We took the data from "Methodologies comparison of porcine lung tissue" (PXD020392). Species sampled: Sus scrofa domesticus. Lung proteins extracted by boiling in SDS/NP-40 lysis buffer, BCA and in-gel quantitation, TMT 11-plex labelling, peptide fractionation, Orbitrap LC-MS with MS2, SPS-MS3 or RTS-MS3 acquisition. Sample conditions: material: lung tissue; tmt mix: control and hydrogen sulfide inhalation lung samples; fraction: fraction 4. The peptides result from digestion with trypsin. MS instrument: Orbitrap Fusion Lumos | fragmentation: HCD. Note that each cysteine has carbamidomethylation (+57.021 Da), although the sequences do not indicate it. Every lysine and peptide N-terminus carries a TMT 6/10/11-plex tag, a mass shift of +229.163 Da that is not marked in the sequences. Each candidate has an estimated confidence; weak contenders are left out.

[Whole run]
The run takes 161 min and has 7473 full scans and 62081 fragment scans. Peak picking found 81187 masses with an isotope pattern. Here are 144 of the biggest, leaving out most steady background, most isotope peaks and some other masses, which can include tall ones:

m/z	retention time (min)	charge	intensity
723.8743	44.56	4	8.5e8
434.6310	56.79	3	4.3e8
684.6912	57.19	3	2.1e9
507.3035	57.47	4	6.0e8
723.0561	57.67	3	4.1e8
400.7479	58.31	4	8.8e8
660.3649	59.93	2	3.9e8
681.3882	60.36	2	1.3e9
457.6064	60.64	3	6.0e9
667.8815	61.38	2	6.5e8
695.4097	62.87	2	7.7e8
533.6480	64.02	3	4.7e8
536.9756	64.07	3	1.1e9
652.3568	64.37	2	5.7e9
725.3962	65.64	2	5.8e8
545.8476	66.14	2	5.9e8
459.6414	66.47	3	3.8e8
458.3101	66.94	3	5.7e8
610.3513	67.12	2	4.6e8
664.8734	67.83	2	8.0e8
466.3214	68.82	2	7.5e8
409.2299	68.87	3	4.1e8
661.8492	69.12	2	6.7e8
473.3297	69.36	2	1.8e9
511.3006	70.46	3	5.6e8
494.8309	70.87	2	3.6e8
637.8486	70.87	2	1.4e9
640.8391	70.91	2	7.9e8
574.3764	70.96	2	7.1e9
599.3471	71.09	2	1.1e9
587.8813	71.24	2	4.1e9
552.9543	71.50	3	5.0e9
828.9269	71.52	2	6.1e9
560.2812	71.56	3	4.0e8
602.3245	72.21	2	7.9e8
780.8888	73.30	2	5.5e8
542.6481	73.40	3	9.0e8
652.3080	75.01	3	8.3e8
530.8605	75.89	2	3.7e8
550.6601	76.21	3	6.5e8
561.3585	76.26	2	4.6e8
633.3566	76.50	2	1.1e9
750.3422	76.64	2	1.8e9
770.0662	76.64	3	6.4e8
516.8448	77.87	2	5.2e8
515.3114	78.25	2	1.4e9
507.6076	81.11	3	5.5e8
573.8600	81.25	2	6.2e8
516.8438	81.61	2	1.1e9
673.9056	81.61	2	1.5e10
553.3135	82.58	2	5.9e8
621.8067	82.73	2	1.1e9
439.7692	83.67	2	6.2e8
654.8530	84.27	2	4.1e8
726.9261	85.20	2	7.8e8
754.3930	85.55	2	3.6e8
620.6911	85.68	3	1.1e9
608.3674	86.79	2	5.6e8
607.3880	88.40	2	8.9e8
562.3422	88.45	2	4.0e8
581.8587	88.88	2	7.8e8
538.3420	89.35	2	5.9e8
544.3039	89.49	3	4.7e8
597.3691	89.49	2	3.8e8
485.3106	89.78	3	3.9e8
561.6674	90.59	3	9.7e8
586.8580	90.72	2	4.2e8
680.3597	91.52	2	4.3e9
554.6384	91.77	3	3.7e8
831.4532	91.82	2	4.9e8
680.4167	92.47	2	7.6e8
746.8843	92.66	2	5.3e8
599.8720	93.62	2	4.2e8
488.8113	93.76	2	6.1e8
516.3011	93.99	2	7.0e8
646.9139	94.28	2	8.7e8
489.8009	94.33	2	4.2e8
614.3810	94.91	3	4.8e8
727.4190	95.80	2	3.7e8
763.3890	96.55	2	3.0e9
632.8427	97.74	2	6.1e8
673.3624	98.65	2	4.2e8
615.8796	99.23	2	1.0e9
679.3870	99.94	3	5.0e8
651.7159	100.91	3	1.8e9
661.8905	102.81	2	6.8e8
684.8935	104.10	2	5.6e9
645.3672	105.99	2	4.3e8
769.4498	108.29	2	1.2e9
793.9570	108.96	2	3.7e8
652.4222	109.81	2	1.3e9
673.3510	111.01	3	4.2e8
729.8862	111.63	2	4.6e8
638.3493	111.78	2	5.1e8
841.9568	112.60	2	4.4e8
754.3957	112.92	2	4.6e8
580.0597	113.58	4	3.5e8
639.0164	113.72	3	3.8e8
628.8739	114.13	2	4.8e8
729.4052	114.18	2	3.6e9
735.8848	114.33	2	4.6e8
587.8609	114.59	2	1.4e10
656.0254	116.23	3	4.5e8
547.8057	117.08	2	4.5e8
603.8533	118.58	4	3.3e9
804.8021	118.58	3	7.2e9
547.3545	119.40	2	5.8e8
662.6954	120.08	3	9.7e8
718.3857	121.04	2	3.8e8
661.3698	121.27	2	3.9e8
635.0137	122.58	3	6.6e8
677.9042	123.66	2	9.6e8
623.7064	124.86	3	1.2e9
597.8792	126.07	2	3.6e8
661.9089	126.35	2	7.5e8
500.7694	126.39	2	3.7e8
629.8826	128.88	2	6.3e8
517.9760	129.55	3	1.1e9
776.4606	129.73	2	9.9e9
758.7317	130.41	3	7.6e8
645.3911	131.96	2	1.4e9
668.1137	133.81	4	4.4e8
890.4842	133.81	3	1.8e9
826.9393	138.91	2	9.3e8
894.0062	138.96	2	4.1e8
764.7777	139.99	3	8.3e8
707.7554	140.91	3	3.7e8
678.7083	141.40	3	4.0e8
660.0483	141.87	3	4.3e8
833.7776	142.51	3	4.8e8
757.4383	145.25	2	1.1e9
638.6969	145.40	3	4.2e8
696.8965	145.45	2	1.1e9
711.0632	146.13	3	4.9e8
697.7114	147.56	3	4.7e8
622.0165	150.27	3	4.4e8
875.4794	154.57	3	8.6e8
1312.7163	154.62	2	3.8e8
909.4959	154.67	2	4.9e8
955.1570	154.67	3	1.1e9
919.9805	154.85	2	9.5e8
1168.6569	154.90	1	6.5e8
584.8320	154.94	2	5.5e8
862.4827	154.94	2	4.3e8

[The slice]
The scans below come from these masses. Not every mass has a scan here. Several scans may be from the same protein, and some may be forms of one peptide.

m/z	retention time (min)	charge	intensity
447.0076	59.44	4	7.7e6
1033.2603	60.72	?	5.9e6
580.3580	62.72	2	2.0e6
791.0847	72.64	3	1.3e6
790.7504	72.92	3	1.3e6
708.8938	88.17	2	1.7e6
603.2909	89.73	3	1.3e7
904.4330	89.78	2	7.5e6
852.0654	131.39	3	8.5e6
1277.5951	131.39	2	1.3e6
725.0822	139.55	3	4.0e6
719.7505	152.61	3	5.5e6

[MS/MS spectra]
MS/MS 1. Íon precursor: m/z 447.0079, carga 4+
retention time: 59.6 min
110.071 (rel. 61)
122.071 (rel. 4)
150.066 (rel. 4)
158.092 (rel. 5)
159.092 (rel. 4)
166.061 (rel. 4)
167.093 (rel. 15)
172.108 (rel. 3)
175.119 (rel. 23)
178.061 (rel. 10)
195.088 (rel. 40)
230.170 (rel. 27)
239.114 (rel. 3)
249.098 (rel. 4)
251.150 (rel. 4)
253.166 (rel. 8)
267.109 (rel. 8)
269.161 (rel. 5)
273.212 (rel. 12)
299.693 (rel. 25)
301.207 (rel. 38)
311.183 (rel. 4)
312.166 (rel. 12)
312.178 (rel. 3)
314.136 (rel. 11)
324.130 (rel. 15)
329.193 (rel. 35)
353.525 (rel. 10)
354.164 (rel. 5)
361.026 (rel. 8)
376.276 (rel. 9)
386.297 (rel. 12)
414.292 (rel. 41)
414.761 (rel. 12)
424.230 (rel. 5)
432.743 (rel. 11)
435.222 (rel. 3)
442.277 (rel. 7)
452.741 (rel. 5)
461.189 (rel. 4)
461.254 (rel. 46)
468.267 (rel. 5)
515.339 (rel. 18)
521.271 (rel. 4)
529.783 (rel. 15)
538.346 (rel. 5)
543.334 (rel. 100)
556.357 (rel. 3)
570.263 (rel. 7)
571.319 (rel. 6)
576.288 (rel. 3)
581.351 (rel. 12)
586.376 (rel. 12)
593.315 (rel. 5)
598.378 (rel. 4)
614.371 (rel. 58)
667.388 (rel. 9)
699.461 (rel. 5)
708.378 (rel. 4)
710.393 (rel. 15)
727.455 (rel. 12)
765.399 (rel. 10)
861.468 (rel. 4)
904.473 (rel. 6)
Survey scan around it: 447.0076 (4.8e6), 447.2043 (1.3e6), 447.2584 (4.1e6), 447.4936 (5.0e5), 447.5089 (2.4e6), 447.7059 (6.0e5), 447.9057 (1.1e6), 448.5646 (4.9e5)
Fragment matches:
y(1) +R: 175.12
y(3) +PG: 329.19
y(5) +LR: 598.38
y(5)++: 299.69
y(7)++ +HE: 432.74
y(8)++ +G: 461.25
y(9)++ +H: 529.78
y(9)+++: 353.53
b(1) +A: 301.21
b(2) +I: 414.29
b(3) +E: 543.33
b(4) +A: 614.37
b(5) +L: 727.46
y(1)-NH3: 158.09
y(3)-H2O: 311.18
y(3)-NH3: 312.17
y(4)-NH3: 468.27
y(5)-NH3: 581.35
y(6)-NH3: 710.39
y(7)-NH3++: 424.23
y(8)-NH3: 904.47
y(8)-NH3++: 452.74
y(9)-NH3++: 521.27
a(1): 273.21
a(2): 386.30
a(3): 515.34
a(4): 586.38
a(5): 699.46
internal HG-CO: 167.09
internal HG: 195.09
internal HE-CO: 239.11
internal HE-H2O: 249.10
internal LH: 251.15
internal HE: 267.11
internal GHE: 324.13
internal HGHE: 461.19
immonium H: 110.07
cleaved tag: 230.17
First choice: AIEALHGHELRPGR (confidence 0.99)
Protein: RNA-binding protein 14 (RBM14, A0A4X1TIV0)

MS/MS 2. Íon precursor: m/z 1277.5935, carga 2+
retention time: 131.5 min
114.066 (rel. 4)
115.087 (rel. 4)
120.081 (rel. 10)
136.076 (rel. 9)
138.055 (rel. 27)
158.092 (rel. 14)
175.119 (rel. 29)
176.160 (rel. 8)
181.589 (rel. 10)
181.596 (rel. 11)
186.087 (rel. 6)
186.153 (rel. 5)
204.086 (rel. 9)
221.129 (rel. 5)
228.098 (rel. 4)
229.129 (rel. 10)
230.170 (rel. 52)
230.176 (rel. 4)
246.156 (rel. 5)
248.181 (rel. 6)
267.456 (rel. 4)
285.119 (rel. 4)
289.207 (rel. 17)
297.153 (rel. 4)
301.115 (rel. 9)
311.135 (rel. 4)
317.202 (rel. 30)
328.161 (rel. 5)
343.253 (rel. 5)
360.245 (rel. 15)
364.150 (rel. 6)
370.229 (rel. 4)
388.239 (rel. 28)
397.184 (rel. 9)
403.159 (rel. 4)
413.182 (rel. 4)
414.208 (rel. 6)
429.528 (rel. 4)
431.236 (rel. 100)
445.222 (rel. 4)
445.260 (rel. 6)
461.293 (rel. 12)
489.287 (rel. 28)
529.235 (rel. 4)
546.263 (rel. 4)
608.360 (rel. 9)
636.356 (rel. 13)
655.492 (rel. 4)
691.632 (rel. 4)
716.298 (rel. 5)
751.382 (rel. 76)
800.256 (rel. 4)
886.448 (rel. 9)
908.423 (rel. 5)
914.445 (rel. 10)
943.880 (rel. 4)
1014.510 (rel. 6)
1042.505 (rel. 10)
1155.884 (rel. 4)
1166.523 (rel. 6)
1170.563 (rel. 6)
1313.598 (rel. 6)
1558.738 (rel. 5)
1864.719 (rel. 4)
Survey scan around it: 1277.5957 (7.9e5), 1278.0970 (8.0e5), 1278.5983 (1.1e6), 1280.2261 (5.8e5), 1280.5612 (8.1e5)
Fragment matches:
y(1) +R: 175.12
y(2) +A: 246.16
y(4) +GQ: 431.24
y(5) +D: 546.26
y(9): 908.42
y(12) +GNS: 1166.52
y(13) +F: 1313.60
b(1) +S: 317.20
b(2) +A: 388.24
b(3) +T: 489.29
b(4) +F: 636.36
b(5) +D: 751.38
b(6) +Y: 914.45
b(7) +Q: 1042.51
b(8) +Q: 1170.56
y(1)-NH3: 158.09
y(2)-NH3: 229.13
y(4)-NH3: 414.21
y(5)-NH3: 529.24
b(2)-H2O: 370.23
a(1): 289.21
a(2): 360.25
a(3): 461.29
a(4): 608.36
a(6): 886.45
a(7): 1014.51
internal GQ: 186.09
internal DGQ: 301.12
internal QQA: 328.16
internal TFD: 364.15
immonium F: 120.08
immonium Y: 136.08
cleaved tag: 230.17
First choice: SATFDYQQAFGNSTGGFDGQAR (confidence 0.99)
Protein: RNA-binding protein 14 (RBM14, A0A4X1TIV0)

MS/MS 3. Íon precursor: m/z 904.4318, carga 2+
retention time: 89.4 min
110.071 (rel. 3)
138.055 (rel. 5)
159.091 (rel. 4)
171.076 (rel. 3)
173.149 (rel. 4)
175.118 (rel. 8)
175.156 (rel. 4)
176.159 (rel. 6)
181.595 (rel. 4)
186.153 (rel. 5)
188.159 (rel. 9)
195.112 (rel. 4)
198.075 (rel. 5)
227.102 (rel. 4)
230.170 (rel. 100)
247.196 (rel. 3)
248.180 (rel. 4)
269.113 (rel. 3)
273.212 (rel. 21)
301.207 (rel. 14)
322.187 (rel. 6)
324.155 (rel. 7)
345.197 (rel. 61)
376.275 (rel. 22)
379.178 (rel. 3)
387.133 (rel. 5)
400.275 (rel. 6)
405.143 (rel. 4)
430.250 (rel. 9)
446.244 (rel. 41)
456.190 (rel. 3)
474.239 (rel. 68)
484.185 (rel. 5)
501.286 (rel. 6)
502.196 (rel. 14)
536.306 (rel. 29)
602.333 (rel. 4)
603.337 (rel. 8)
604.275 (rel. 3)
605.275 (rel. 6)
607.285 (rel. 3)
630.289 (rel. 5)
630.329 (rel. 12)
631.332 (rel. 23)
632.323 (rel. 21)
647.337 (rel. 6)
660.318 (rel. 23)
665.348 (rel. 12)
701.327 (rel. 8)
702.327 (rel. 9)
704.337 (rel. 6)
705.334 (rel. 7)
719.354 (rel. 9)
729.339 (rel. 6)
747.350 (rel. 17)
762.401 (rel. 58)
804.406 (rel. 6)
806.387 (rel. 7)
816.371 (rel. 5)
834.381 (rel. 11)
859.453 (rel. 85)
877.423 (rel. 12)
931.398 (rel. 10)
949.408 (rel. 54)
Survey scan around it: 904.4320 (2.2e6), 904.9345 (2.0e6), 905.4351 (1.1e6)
Fragment matches:
y(1) +K: 376.28
y(2) +C: 536.31
y(3) +E: 665.35
y(4) +P: 762.40
y(5) +P: 859.45
b(1) +D: 345.20
b(2) +E: 474.24
b(3) +W: 660.32
b(4) +S: 747.35
b(5) +S: 834.38
b(6) +D: 949.41
y(3)-H2O: 647.34
b(4)-H2O: 729.34
b(5)-H2O: 816.37
b(6)-H2O: 931.40
a(2): 446.24
a(3): 632.32
a(4): 719.35
a(5): 806.39
internal PP: 195.11
internal PE: 227.10
internal PPE: 324.16
internal PEC: 387.13
internal PPEC: 484.19
immonium W: 159.09
cleaved tag: 230.17
First choice: DEWSSDPPECK (confidence 0.99)
Protein: Membrane cofactor protein (CD46, O02839)

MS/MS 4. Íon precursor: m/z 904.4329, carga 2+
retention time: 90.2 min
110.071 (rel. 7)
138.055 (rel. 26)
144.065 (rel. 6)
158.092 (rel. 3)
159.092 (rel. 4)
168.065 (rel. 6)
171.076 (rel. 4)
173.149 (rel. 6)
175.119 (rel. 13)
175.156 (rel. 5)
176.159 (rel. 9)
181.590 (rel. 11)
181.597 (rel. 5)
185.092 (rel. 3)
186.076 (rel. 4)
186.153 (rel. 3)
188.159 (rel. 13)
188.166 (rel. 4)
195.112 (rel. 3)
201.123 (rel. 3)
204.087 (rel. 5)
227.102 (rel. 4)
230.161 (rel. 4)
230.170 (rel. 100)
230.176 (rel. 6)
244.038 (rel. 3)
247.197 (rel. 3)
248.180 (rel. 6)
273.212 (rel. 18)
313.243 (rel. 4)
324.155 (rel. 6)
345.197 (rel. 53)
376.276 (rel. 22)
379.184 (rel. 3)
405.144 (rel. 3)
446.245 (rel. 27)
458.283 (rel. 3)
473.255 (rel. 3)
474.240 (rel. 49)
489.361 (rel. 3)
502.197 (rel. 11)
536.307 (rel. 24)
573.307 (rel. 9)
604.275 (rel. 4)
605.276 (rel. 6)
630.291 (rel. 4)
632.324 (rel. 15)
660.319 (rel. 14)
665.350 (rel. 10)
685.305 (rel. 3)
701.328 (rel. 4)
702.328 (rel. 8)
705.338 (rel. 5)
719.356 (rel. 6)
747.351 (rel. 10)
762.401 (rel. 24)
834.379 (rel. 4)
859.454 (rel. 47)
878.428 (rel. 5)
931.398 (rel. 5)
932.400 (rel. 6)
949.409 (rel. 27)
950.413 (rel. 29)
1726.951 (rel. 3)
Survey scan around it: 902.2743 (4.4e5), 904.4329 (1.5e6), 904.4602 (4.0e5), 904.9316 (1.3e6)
The same precursor as scan 3. The peaks in common include scan 3's b(4), b(5), b(6), y(1), y(2), y(3), y(4) and y(5).
Fragment matches:
y(1) +K: 376.28
y(2) +C: 536.31
y(3) +E: 665.35
y(4) +P: 762.40
y(5) +P: 859.45
b(1) +D: 345.20
b(2) +E: 474.24
b(3) +W: 660.32
b(4) +S: 747.35
b(5) +S: 834.38
b(6) +D: 949.41
b(6)-H2O: 931.40
a(2): 446.25
a(3): 632.32
a(4): 719.36
internal PP: 195.11
internal PE: 227.10
internal PPE: 324.16
immonium W: 159.09
cleaved tag: 230.17
b(6)-H2O 13C: 932.40
b(6) 13C: 950.41
First choice: DEWSSDPPECK (confidence 0.99)
Protein: Membrane cofactor protein (CD46, O02839)

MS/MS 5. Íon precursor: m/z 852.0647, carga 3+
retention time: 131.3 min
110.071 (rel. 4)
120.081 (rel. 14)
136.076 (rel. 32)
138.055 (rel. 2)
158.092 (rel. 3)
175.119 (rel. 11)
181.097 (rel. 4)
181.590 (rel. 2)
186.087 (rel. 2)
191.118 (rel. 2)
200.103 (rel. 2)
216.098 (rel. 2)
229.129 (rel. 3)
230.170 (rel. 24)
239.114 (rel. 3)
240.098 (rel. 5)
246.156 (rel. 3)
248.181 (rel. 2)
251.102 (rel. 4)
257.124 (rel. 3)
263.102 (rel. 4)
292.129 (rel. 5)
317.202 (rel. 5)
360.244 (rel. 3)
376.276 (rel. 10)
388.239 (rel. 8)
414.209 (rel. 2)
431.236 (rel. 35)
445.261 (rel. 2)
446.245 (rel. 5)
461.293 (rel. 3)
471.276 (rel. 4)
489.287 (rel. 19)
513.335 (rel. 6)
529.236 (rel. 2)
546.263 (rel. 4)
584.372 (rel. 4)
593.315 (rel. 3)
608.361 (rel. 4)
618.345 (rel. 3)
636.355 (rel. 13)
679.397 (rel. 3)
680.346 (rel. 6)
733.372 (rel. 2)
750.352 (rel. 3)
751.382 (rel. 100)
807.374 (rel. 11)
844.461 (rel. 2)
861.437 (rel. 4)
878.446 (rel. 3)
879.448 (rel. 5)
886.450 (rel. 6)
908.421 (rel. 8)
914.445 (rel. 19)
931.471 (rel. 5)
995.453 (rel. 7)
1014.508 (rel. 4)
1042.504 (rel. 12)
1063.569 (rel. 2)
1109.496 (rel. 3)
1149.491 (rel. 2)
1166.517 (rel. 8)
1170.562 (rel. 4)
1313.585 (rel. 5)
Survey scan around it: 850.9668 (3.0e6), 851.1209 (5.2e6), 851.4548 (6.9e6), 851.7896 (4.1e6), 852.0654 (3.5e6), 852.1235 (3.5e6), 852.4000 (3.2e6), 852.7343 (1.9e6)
Same neutral mass as scan 2, at another charge and at about the same time. Shared peaks include scan 2's b(8), y(1), y(2), y(4), y(5), y(9), y(12) and y(13).
Fragment matches:
y(1) +R: 175.12
y(2) +A: 246.16
y(4) +GQ: 431.24
y(5) +D: 546.26
y(7) +GF: 750.35
y(8) +G: 807.37
y(9) +T: 908.42
y(10) +S: 995.45
y(11) +N: 1109.50
y(12) +G: 1166.52
y(13) +F: 1313.59
b(1) +S: 317.20
b(2) +A: 388.24
b(3) +T: 489.29
b(4) +F: 636.36
b(5) +D: 751.38
b(6) +Y: 914.45
b(7) +Q: 1042.50
b(8) +Q: 1170.56
y(1)-NH3: 158.09
y(2)-NH3: 229.13
y(4)-NH3: 414.21
y(5)-NH3: 529.24
y(12)-NH3: 1149.49
b(3)-H2O: 471.28
b(4)-H2O: 618.35
b(5)-H2O: 733.37
a(2): 360.24
a(3): 461.29
a(4): 608.36
a(6): 886.45
a(7): 1014.51
internal GQ: 186.09
internal QA: 200.10
internal TGG: 216.10
internal QQ: 257.12
internal FD: 263.10
internal YQ: 292.13
immonium F: 120.08
immonium Y: 136.08
cleaved tag: 230.17
First choice: SATFDYQQAFGNSTGGFDGQAR (confidence 0.99)
Protein: RNA-binding protein 14 (RBM14, A0A4X1TIV0)

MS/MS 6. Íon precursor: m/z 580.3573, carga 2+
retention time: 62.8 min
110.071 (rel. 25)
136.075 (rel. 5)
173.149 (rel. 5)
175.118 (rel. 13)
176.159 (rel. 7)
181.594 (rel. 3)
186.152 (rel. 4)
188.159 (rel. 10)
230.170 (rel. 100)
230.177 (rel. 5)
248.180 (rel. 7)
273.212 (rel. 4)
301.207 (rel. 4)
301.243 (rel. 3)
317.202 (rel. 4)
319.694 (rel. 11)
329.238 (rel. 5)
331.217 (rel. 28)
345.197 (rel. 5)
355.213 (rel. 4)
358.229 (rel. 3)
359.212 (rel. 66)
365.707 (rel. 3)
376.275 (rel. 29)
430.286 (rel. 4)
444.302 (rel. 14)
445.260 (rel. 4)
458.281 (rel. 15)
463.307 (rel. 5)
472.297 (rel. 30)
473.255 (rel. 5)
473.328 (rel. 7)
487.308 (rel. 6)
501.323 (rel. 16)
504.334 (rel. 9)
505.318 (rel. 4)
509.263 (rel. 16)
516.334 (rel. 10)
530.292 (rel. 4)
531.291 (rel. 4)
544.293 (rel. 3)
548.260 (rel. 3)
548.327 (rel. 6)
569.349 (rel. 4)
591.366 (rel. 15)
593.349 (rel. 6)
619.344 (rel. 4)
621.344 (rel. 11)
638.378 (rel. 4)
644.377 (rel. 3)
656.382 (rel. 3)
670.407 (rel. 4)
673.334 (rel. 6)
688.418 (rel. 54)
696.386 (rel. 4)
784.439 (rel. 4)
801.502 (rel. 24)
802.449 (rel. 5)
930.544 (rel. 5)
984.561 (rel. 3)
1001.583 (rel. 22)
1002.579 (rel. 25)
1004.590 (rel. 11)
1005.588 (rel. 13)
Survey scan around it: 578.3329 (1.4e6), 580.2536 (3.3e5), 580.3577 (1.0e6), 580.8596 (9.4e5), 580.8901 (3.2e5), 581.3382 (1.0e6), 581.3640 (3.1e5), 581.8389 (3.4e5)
Fragment matches:
y(1) +K: 376.28
y(2) +S: 463.31
y(4) +GA: 591.37
y(5) +P: 688.42
y(6) +L: 801.50
b(1) +E: 359.21
b(2) +L: 472.30
b(3) +P: 569.35
b(6) +GAS: 784.44
y(3)-H2O: 516.33
y(5)-H2O: 670.41
a(1): 331.22
a(2): 444.30
cleaved tag: 230.17
First choice: ELPGASK (confidence 0.35); else EPLGASK (confidence 0.05)
These differ by one swap of neighbours.

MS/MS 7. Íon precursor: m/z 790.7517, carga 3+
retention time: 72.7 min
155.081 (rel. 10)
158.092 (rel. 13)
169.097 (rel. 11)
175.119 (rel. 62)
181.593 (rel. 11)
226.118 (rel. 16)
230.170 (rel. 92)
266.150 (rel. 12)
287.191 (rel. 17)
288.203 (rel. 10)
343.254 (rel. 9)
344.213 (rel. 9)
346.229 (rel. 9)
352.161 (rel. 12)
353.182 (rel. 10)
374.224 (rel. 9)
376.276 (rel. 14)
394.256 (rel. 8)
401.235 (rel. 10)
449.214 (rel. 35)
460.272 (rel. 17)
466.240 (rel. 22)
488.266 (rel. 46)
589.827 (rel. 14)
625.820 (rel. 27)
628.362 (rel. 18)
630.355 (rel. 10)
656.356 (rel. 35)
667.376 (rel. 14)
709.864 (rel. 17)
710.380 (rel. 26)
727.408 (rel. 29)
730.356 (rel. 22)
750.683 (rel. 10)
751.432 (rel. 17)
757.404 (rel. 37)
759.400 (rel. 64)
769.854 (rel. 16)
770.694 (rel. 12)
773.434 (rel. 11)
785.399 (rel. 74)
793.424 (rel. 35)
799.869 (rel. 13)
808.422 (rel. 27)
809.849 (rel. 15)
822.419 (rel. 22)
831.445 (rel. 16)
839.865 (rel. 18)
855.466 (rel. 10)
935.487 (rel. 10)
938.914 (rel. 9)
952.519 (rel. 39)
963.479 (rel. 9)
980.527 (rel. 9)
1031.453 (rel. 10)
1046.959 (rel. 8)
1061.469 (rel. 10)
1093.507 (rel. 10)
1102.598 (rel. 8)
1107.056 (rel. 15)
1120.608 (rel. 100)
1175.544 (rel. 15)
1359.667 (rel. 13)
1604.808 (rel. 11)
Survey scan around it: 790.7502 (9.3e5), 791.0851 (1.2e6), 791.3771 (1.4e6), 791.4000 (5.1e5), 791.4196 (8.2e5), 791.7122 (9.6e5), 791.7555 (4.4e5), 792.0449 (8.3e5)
Fragment matches:
y(1) +R: 175.12
y(2) +L: 288.20
y(6): 630.36
y(7) +P: 727.41
y(9) +GA: 855.47
y(10) +P: 952.52
y(12) +PA: 1120.61
y(16)++: 793.42
b(1) +G: 287.19
b(2) +G: 344.21
b(3) +G: 401.24
b(4) +S: 488.27
b(6) +PA: 656.36
b(7) +E: 785.40
b(11)++: 625.82
b(13)++ +PA: 709.86
b(16)++ +PGA: 822.42
y(1)-NH3: 158.09
y(7)-NH3: 710.38
y(10)-NH3: 935.49
y(12)-H2O: 1102.60
a(4): 460.27
a(6): 628.36
a(7): 757.40
internal PG: 155.08
internal PA: 169.10
internal APG: 226.12
internal PAP: 266.15
internal PPAS: 353.18
internal PPRD: 466.24
cleaved tag: 230.17
First choice: GGGSPAEPPRDPAPGAPPASSLR (confidence 0.99)
Protein: Ras and Rab interactor 3 (A0A4X1SLZ6)

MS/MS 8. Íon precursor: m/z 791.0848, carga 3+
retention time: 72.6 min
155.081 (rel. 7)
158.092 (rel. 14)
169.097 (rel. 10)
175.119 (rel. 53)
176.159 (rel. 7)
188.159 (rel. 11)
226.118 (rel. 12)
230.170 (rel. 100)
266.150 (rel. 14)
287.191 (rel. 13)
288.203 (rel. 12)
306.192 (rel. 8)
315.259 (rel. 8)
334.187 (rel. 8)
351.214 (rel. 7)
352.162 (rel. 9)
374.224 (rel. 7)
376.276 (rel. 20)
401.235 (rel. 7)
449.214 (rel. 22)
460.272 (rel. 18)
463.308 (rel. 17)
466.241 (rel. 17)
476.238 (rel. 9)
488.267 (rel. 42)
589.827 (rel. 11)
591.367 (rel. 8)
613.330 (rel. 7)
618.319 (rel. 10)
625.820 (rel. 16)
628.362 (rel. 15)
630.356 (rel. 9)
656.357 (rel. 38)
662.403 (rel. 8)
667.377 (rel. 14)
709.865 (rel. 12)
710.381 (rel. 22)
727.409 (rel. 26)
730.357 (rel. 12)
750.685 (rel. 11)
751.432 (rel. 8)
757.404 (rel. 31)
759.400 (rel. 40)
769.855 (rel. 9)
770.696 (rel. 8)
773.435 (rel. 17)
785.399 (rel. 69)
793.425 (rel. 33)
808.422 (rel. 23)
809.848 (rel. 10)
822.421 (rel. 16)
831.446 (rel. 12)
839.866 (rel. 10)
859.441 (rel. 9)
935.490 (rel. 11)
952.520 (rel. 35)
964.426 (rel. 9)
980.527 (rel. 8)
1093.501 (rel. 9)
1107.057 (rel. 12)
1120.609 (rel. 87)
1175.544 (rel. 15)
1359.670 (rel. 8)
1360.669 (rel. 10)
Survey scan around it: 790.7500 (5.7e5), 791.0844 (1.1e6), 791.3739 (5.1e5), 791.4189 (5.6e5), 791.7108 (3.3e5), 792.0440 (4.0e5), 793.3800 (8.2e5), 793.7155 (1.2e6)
Fragment matches:
y(1) +R: 175.12
y(2) +L: 288.20
y(6): 630.36
y(7) +P: 727.41
y(10) +PGA: 952.52
y(12) +PA: 1120.61
y(13)++ +D: 618.32
y(16)++ +PPR: 793.43
b(1) +G: 287.19
b(3) +GG: 401.24
b(4) +S: 488.27
b(6) +PA: 656.36
b(7) +E: 785.40
b(11)++: 625.82
b(13)++ +PA: 709.87
b(16)++ +PGA: 822.42
y(1)-NH3: 158.09
y(6)-NH3: 613.33
y(7)-NH3: 710.38
y(10)-NH3: 935.49
a(4): 460.27
a(6): 628.36
a(7): 757.40
internal PG: 155.08
internal PA: 169.10
internal APG: 226.12
internal PAP: 266.15
internal PPR: 351.21
internal PPRD: 466.24
cleaved tag: 230.17
First choice: GGGSPAEPPRDPAPGAPPASSLR at M+1 (confidence 0.99)
Protein: Ras and Rab interactor 3 (A0A4X1SLZ6)

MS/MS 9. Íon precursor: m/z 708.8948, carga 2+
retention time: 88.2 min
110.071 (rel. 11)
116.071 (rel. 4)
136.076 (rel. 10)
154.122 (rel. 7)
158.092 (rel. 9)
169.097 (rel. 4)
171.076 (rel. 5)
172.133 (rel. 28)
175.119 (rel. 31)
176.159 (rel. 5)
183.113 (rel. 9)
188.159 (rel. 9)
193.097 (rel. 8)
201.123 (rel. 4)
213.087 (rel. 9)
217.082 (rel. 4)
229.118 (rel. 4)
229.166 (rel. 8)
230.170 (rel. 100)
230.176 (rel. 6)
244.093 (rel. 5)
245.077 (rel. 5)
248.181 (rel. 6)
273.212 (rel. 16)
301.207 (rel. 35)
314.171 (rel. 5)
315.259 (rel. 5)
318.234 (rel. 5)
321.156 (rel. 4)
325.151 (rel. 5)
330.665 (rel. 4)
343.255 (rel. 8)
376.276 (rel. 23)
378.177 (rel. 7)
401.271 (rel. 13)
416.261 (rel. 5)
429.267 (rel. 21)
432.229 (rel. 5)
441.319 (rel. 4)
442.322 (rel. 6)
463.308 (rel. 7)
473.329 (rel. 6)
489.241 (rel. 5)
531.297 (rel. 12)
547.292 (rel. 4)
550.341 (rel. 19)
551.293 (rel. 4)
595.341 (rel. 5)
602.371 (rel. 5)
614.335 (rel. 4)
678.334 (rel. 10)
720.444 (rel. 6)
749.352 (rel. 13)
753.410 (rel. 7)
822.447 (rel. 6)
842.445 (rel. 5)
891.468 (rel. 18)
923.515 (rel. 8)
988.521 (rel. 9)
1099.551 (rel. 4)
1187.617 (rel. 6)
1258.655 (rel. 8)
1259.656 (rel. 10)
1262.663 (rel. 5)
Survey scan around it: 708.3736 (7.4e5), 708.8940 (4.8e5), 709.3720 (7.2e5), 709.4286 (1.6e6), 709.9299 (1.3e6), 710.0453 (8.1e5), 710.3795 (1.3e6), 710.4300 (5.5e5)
Fragment matches:
y(1) +R: 175.12
y(5): 551.29
y(8) +ASL: 822.45
y(9) +S(-h2o): 891.47
y(10) +P: 988.52
b(1) +A: 301.21
b(2) +Q: 429.27
b(4) +PS(-h2o): 595.34
b(6) +AS: 753.41
b(8) +LG: 923.52
y(1)-NH3: 158.09
y(2)-NH3: 321.16
y(3)-NH3: 378.18
y(11)-NH3: 1099.55
a(1): 273.21
a(2): 401.27
internal PS(-h2o)AS: 325.15
immonium Y: 136.08
cleaved tag: 230.17
First choice: AQPS(-h2o)ASLGVGYR (confidence 0.85)
Protein: RNA-binding protein 14 (RBM14, A0A4X1TIV0)

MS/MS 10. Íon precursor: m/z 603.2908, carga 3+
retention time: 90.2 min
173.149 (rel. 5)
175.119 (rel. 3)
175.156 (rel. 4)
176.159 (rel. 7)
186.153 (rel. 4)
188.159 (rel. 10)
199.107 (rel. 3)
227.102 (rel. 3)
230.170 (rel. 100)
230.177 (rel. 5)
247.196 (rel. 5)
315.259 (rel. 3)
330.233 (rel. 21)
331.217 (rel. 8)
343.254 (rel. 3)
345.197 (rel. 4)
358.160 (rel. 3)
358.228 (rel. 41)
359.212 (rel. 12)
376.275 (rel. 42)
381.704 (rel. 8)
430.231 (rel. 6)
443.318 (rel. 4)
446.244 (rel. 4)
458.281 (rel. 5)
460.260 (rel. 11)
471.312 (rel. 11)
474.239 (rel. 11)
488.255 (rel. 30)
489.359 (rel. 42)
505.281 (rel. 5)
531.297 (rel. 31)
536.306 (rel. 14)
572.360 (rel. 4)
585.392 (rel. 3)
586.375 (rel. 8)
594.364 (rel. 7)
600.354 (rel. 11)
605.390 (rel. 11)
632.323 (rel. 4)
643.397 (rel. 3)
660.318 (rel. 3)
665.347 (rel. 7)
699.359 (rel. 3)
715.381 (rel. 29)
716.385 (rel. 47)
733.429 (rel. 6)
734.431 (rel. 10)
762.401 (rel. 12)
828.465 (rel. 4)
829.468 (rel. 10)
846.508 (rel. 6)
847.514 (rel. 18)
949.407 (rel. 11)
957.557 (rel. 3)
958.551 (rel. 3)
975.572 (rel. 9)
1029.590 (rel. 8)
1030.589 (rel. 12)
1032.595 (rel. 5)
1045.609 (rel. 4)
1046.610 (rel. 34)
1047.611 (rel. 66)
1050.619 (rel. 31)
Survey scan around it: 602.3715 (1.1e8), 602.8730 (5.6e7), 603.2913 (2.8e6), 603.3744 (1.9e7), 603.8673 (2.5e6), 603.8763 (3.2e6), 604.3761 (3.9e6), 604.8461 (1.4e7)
Same neutral mass as scan 4, in a different charge state and at about the same time. Recurring here: that scan's b(1), b(2), b(3), b(6), y(1), y(2), y(3) and y(4).
Fragment matches:
y(1) +K: 376.28
y(2) +C: 536.31
y(3) +E: 665.35
y(4) +P: 762.40
y(4)++: 381.70
y(5)++ +P: 430.23
b(1) +D: 345.20
b(2) +E: 474.24
b(3) +W: 660.32
b(6) +SSD: 949.41
a(2): 446.24
a(3): 632.32
cleaved tag: 230.17
First choice: DEWSSDPPECK (confidence 0.90)
Protein: Membrane cofactor protein (CD46, O02839)

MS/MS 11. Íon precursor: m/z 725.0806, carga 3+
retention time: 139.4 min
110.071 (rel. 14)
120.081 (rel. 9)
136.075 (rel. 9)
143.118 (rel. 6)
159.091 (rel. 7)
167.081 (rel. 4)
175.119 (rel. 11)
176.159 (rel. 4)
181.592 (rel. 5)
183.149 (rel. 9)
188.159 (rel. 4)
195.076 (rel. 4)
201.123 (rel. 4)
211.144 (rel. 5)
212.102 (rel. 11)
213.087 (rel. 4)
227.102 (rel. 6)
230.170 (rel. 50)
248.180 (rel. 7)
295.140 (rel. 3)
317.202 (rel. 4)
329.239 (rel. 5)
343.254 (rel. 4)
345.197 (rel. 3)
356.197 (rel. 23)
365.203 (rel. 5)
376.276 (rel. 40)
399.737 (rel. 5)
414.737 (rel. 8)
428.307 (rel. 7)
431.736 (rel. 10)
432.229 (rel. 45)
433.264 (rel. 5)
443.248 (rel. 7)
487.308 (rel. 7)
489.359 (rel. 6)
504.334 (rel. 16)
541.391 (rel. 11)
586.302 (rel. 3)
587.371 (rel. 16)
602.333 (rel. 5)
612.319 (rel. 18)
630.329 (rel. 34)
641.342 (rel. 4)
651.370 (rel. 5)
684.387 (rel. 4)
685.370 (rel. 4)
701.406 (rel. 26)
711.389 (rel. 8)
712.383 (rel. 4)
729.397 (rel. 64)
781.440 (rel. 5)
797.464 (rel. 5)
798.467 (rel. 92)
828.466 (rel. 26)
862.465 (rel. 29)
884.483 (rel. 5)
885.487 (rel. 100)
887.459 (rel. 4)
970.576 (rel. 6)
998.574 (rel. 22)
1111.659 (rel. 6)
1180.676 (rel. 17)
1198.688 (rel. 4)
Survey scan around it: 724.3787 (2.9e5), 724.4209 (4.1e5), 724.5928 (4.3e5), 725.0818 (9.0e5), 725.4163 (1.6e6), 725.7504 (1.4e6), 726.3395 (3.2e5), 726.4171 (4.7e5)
Fragment matches:
y(1) +K: 376.28
y(2) +Q: 504.33
y(3) +M(ox): 651.37
y(5) +PN: 862.47
y(5)++: 431.74
b(1) +S: 317.20
b(2) +D: 432.23
b(4) +PT: 630.33
b(5) +V: 729.40
b(6) +V: 828.47
b(7) +G: 885.49
b(8) +I: 998.57
b(9) +L: 1111.66
b(10) +S: 1198.69
y(2)-NH3: 487.31
y(3)-CH4SO: 587.37
y(5)-CH4SO: 798.47
y(5)-CH4SO++: 399.74
b(4)-H2O: 612.32
b(5)-H2O: 711.39
b(10)-H2O: 1180.68
a(4): 602.33
a(5): 701.41
a(8): 970.58
internal IP-CO: 183.15
internal TV: 201.12
internal IP: 211.14
internal PN: 212.10
internal DP: 213.09
cleaved tag: 230.17
First choice: SDPTVVGILSIPNM(ox)QK (confidence 0.99)
Protein: Adhesion G protein-coupled receptor E5 (ADGRE5, A0A8D0S5B8)

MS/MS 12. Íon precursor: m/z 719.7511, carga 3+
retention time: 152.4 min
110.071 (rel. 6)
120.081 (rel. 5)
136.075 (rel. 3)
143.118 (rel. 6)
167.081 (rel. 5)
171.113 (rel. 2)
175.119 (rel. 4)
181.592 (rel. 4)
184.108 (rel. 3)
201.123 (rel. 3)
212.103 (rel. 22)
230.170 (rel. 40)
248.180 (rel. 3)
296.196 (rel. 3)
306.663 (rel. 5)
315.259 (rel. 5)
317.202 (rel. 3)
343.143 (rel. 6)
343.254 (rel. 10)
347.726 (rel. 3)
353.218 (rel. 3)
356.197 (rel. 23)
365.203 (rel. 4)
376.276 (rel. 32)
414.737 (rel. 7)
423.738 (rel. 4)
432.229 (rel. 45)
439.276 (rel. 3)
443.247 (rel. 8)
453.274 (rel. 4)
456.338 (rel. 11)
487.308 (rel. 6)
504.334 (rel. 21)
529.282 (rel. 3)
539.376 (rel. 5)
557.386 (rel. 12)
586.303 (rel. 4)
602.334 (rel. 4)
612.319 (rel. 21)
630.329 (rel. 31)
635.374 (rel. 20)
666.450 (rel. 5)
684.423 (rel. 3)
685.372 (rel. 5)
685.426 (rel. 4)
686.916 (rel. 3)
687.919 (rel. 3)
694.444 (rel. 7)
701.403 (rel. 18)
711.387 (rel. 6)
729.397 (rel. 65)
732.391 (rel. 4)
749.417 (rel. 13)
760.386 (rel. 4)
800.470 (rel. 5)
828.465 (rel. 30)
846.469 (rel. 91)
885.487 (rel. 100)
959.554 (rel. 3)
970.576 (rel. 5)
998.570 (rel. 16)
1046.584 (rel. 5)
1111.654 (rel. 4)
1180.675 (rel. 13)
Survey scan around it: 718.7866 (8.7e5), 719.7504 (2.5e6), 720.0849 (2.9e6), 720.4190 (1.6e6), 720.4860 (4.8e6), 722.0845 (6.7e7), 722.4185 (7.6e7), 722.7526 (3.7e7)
Compared with scan 11, the neutral mass is about 15.99 Da lighter. The peaks in common include that scan's b(4), b(5), b(6), b(7), b(8), b(9), y(1) and y(2). Shifted by that mass, divided by the ion's charge: scan 11's y(3) to 635.37, y(5) to 846.47, y(5)++ to 423.74.
Fragment matches:
y(1) +K: 376.28
y(2) +Q: 504.33
y(3) +M: 635.37
y(4) +N: 749.42
y(5) +P: 846.47
y(5)++: 423.74
y(6) +I: 959.55
y(7) +S: 1046.58
b(1) +S: 317.20
b(2) +D: 432.23
b(3) +P: 529.28
b(4) +T: 630.33
b(5) +V: 729.40
b(6) +V: 828.47
b(7) +G: 885.49
b(8) +I: 998.57
b(9) +L: 1111.65
y(2)-NH3: 487.31
y(4)-NH3: 732.39
b(4)-H2O: 612.32
b(5)-H2O: 711.39
b(10)-H2O: 1180.68
a(4): 602.33
a(5): 701.40
a(6): 800.47
a(8): 970.58
internal GI-CO: 143.12
internal GI: 171.11
internal PN-CO: 184.11
internal TV: 201.12
internal PN: 212.10
internal PNM: 343.14
cleaved tag: 230.17
First choice: SDPTVVGILSIPNMQK (confidence 0.99)
Protein: Adhesion G protein-coupled receptor E5 (ADGRE5, A0A8D0S5B8)

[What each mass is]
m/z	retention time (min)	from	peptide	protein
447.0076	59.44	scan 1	AIEALHGHELRPGR	RBM14
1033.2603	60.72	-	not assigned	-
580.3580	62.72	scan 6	ELPGASK (only a guess)	-
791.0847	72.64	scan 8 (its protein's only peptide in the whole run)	GGGSPAEPPRDPAPGAPPASSLR at M+1	Ras and Rab interactor 3 (A0A4X1SLZ6) (rests on one peptide)
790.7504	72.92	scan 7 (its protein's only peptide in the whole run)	GGGSPAEPPRDPAPGAPPASSLR	Ras and Rab interactor 3 (A0A4X1SLZ6) (rests on one peptide)
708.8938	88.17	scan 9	AQPS(-h2o)ASLGVGYR	RBM14
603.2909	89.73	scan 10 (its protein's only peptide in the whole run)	DEWSSDPPECK	CD46 (rests on one peptide)
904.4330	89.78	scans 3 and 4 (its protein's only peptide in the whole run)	DEWSSDPPECK	CD46 (rests on one peptide)
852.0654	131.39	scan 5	SATFDYQQAFGNSTGGFDGQAR	RBM14
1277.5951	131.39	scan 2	SATFDYQQAFGNSTGGFDGQAR	RBM14
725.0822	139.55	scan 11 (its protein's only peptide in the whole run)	SDPTVVGILSIPNM(ox)QK	ADGRE5 (rests on one peptide)
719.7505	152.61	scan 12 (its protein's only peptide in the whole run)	SDPTVVGILSIPNMQK	ADGRE5 (rests on one peptide)

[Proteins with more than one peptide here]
- Scans 1, 2, 5 and 9: 3 peptides of RNA-binding protein 14 (RBM14, A0A4X1TIV0). These scans cover residues 51-64, 182-203 and 251-262 of its 669 residues.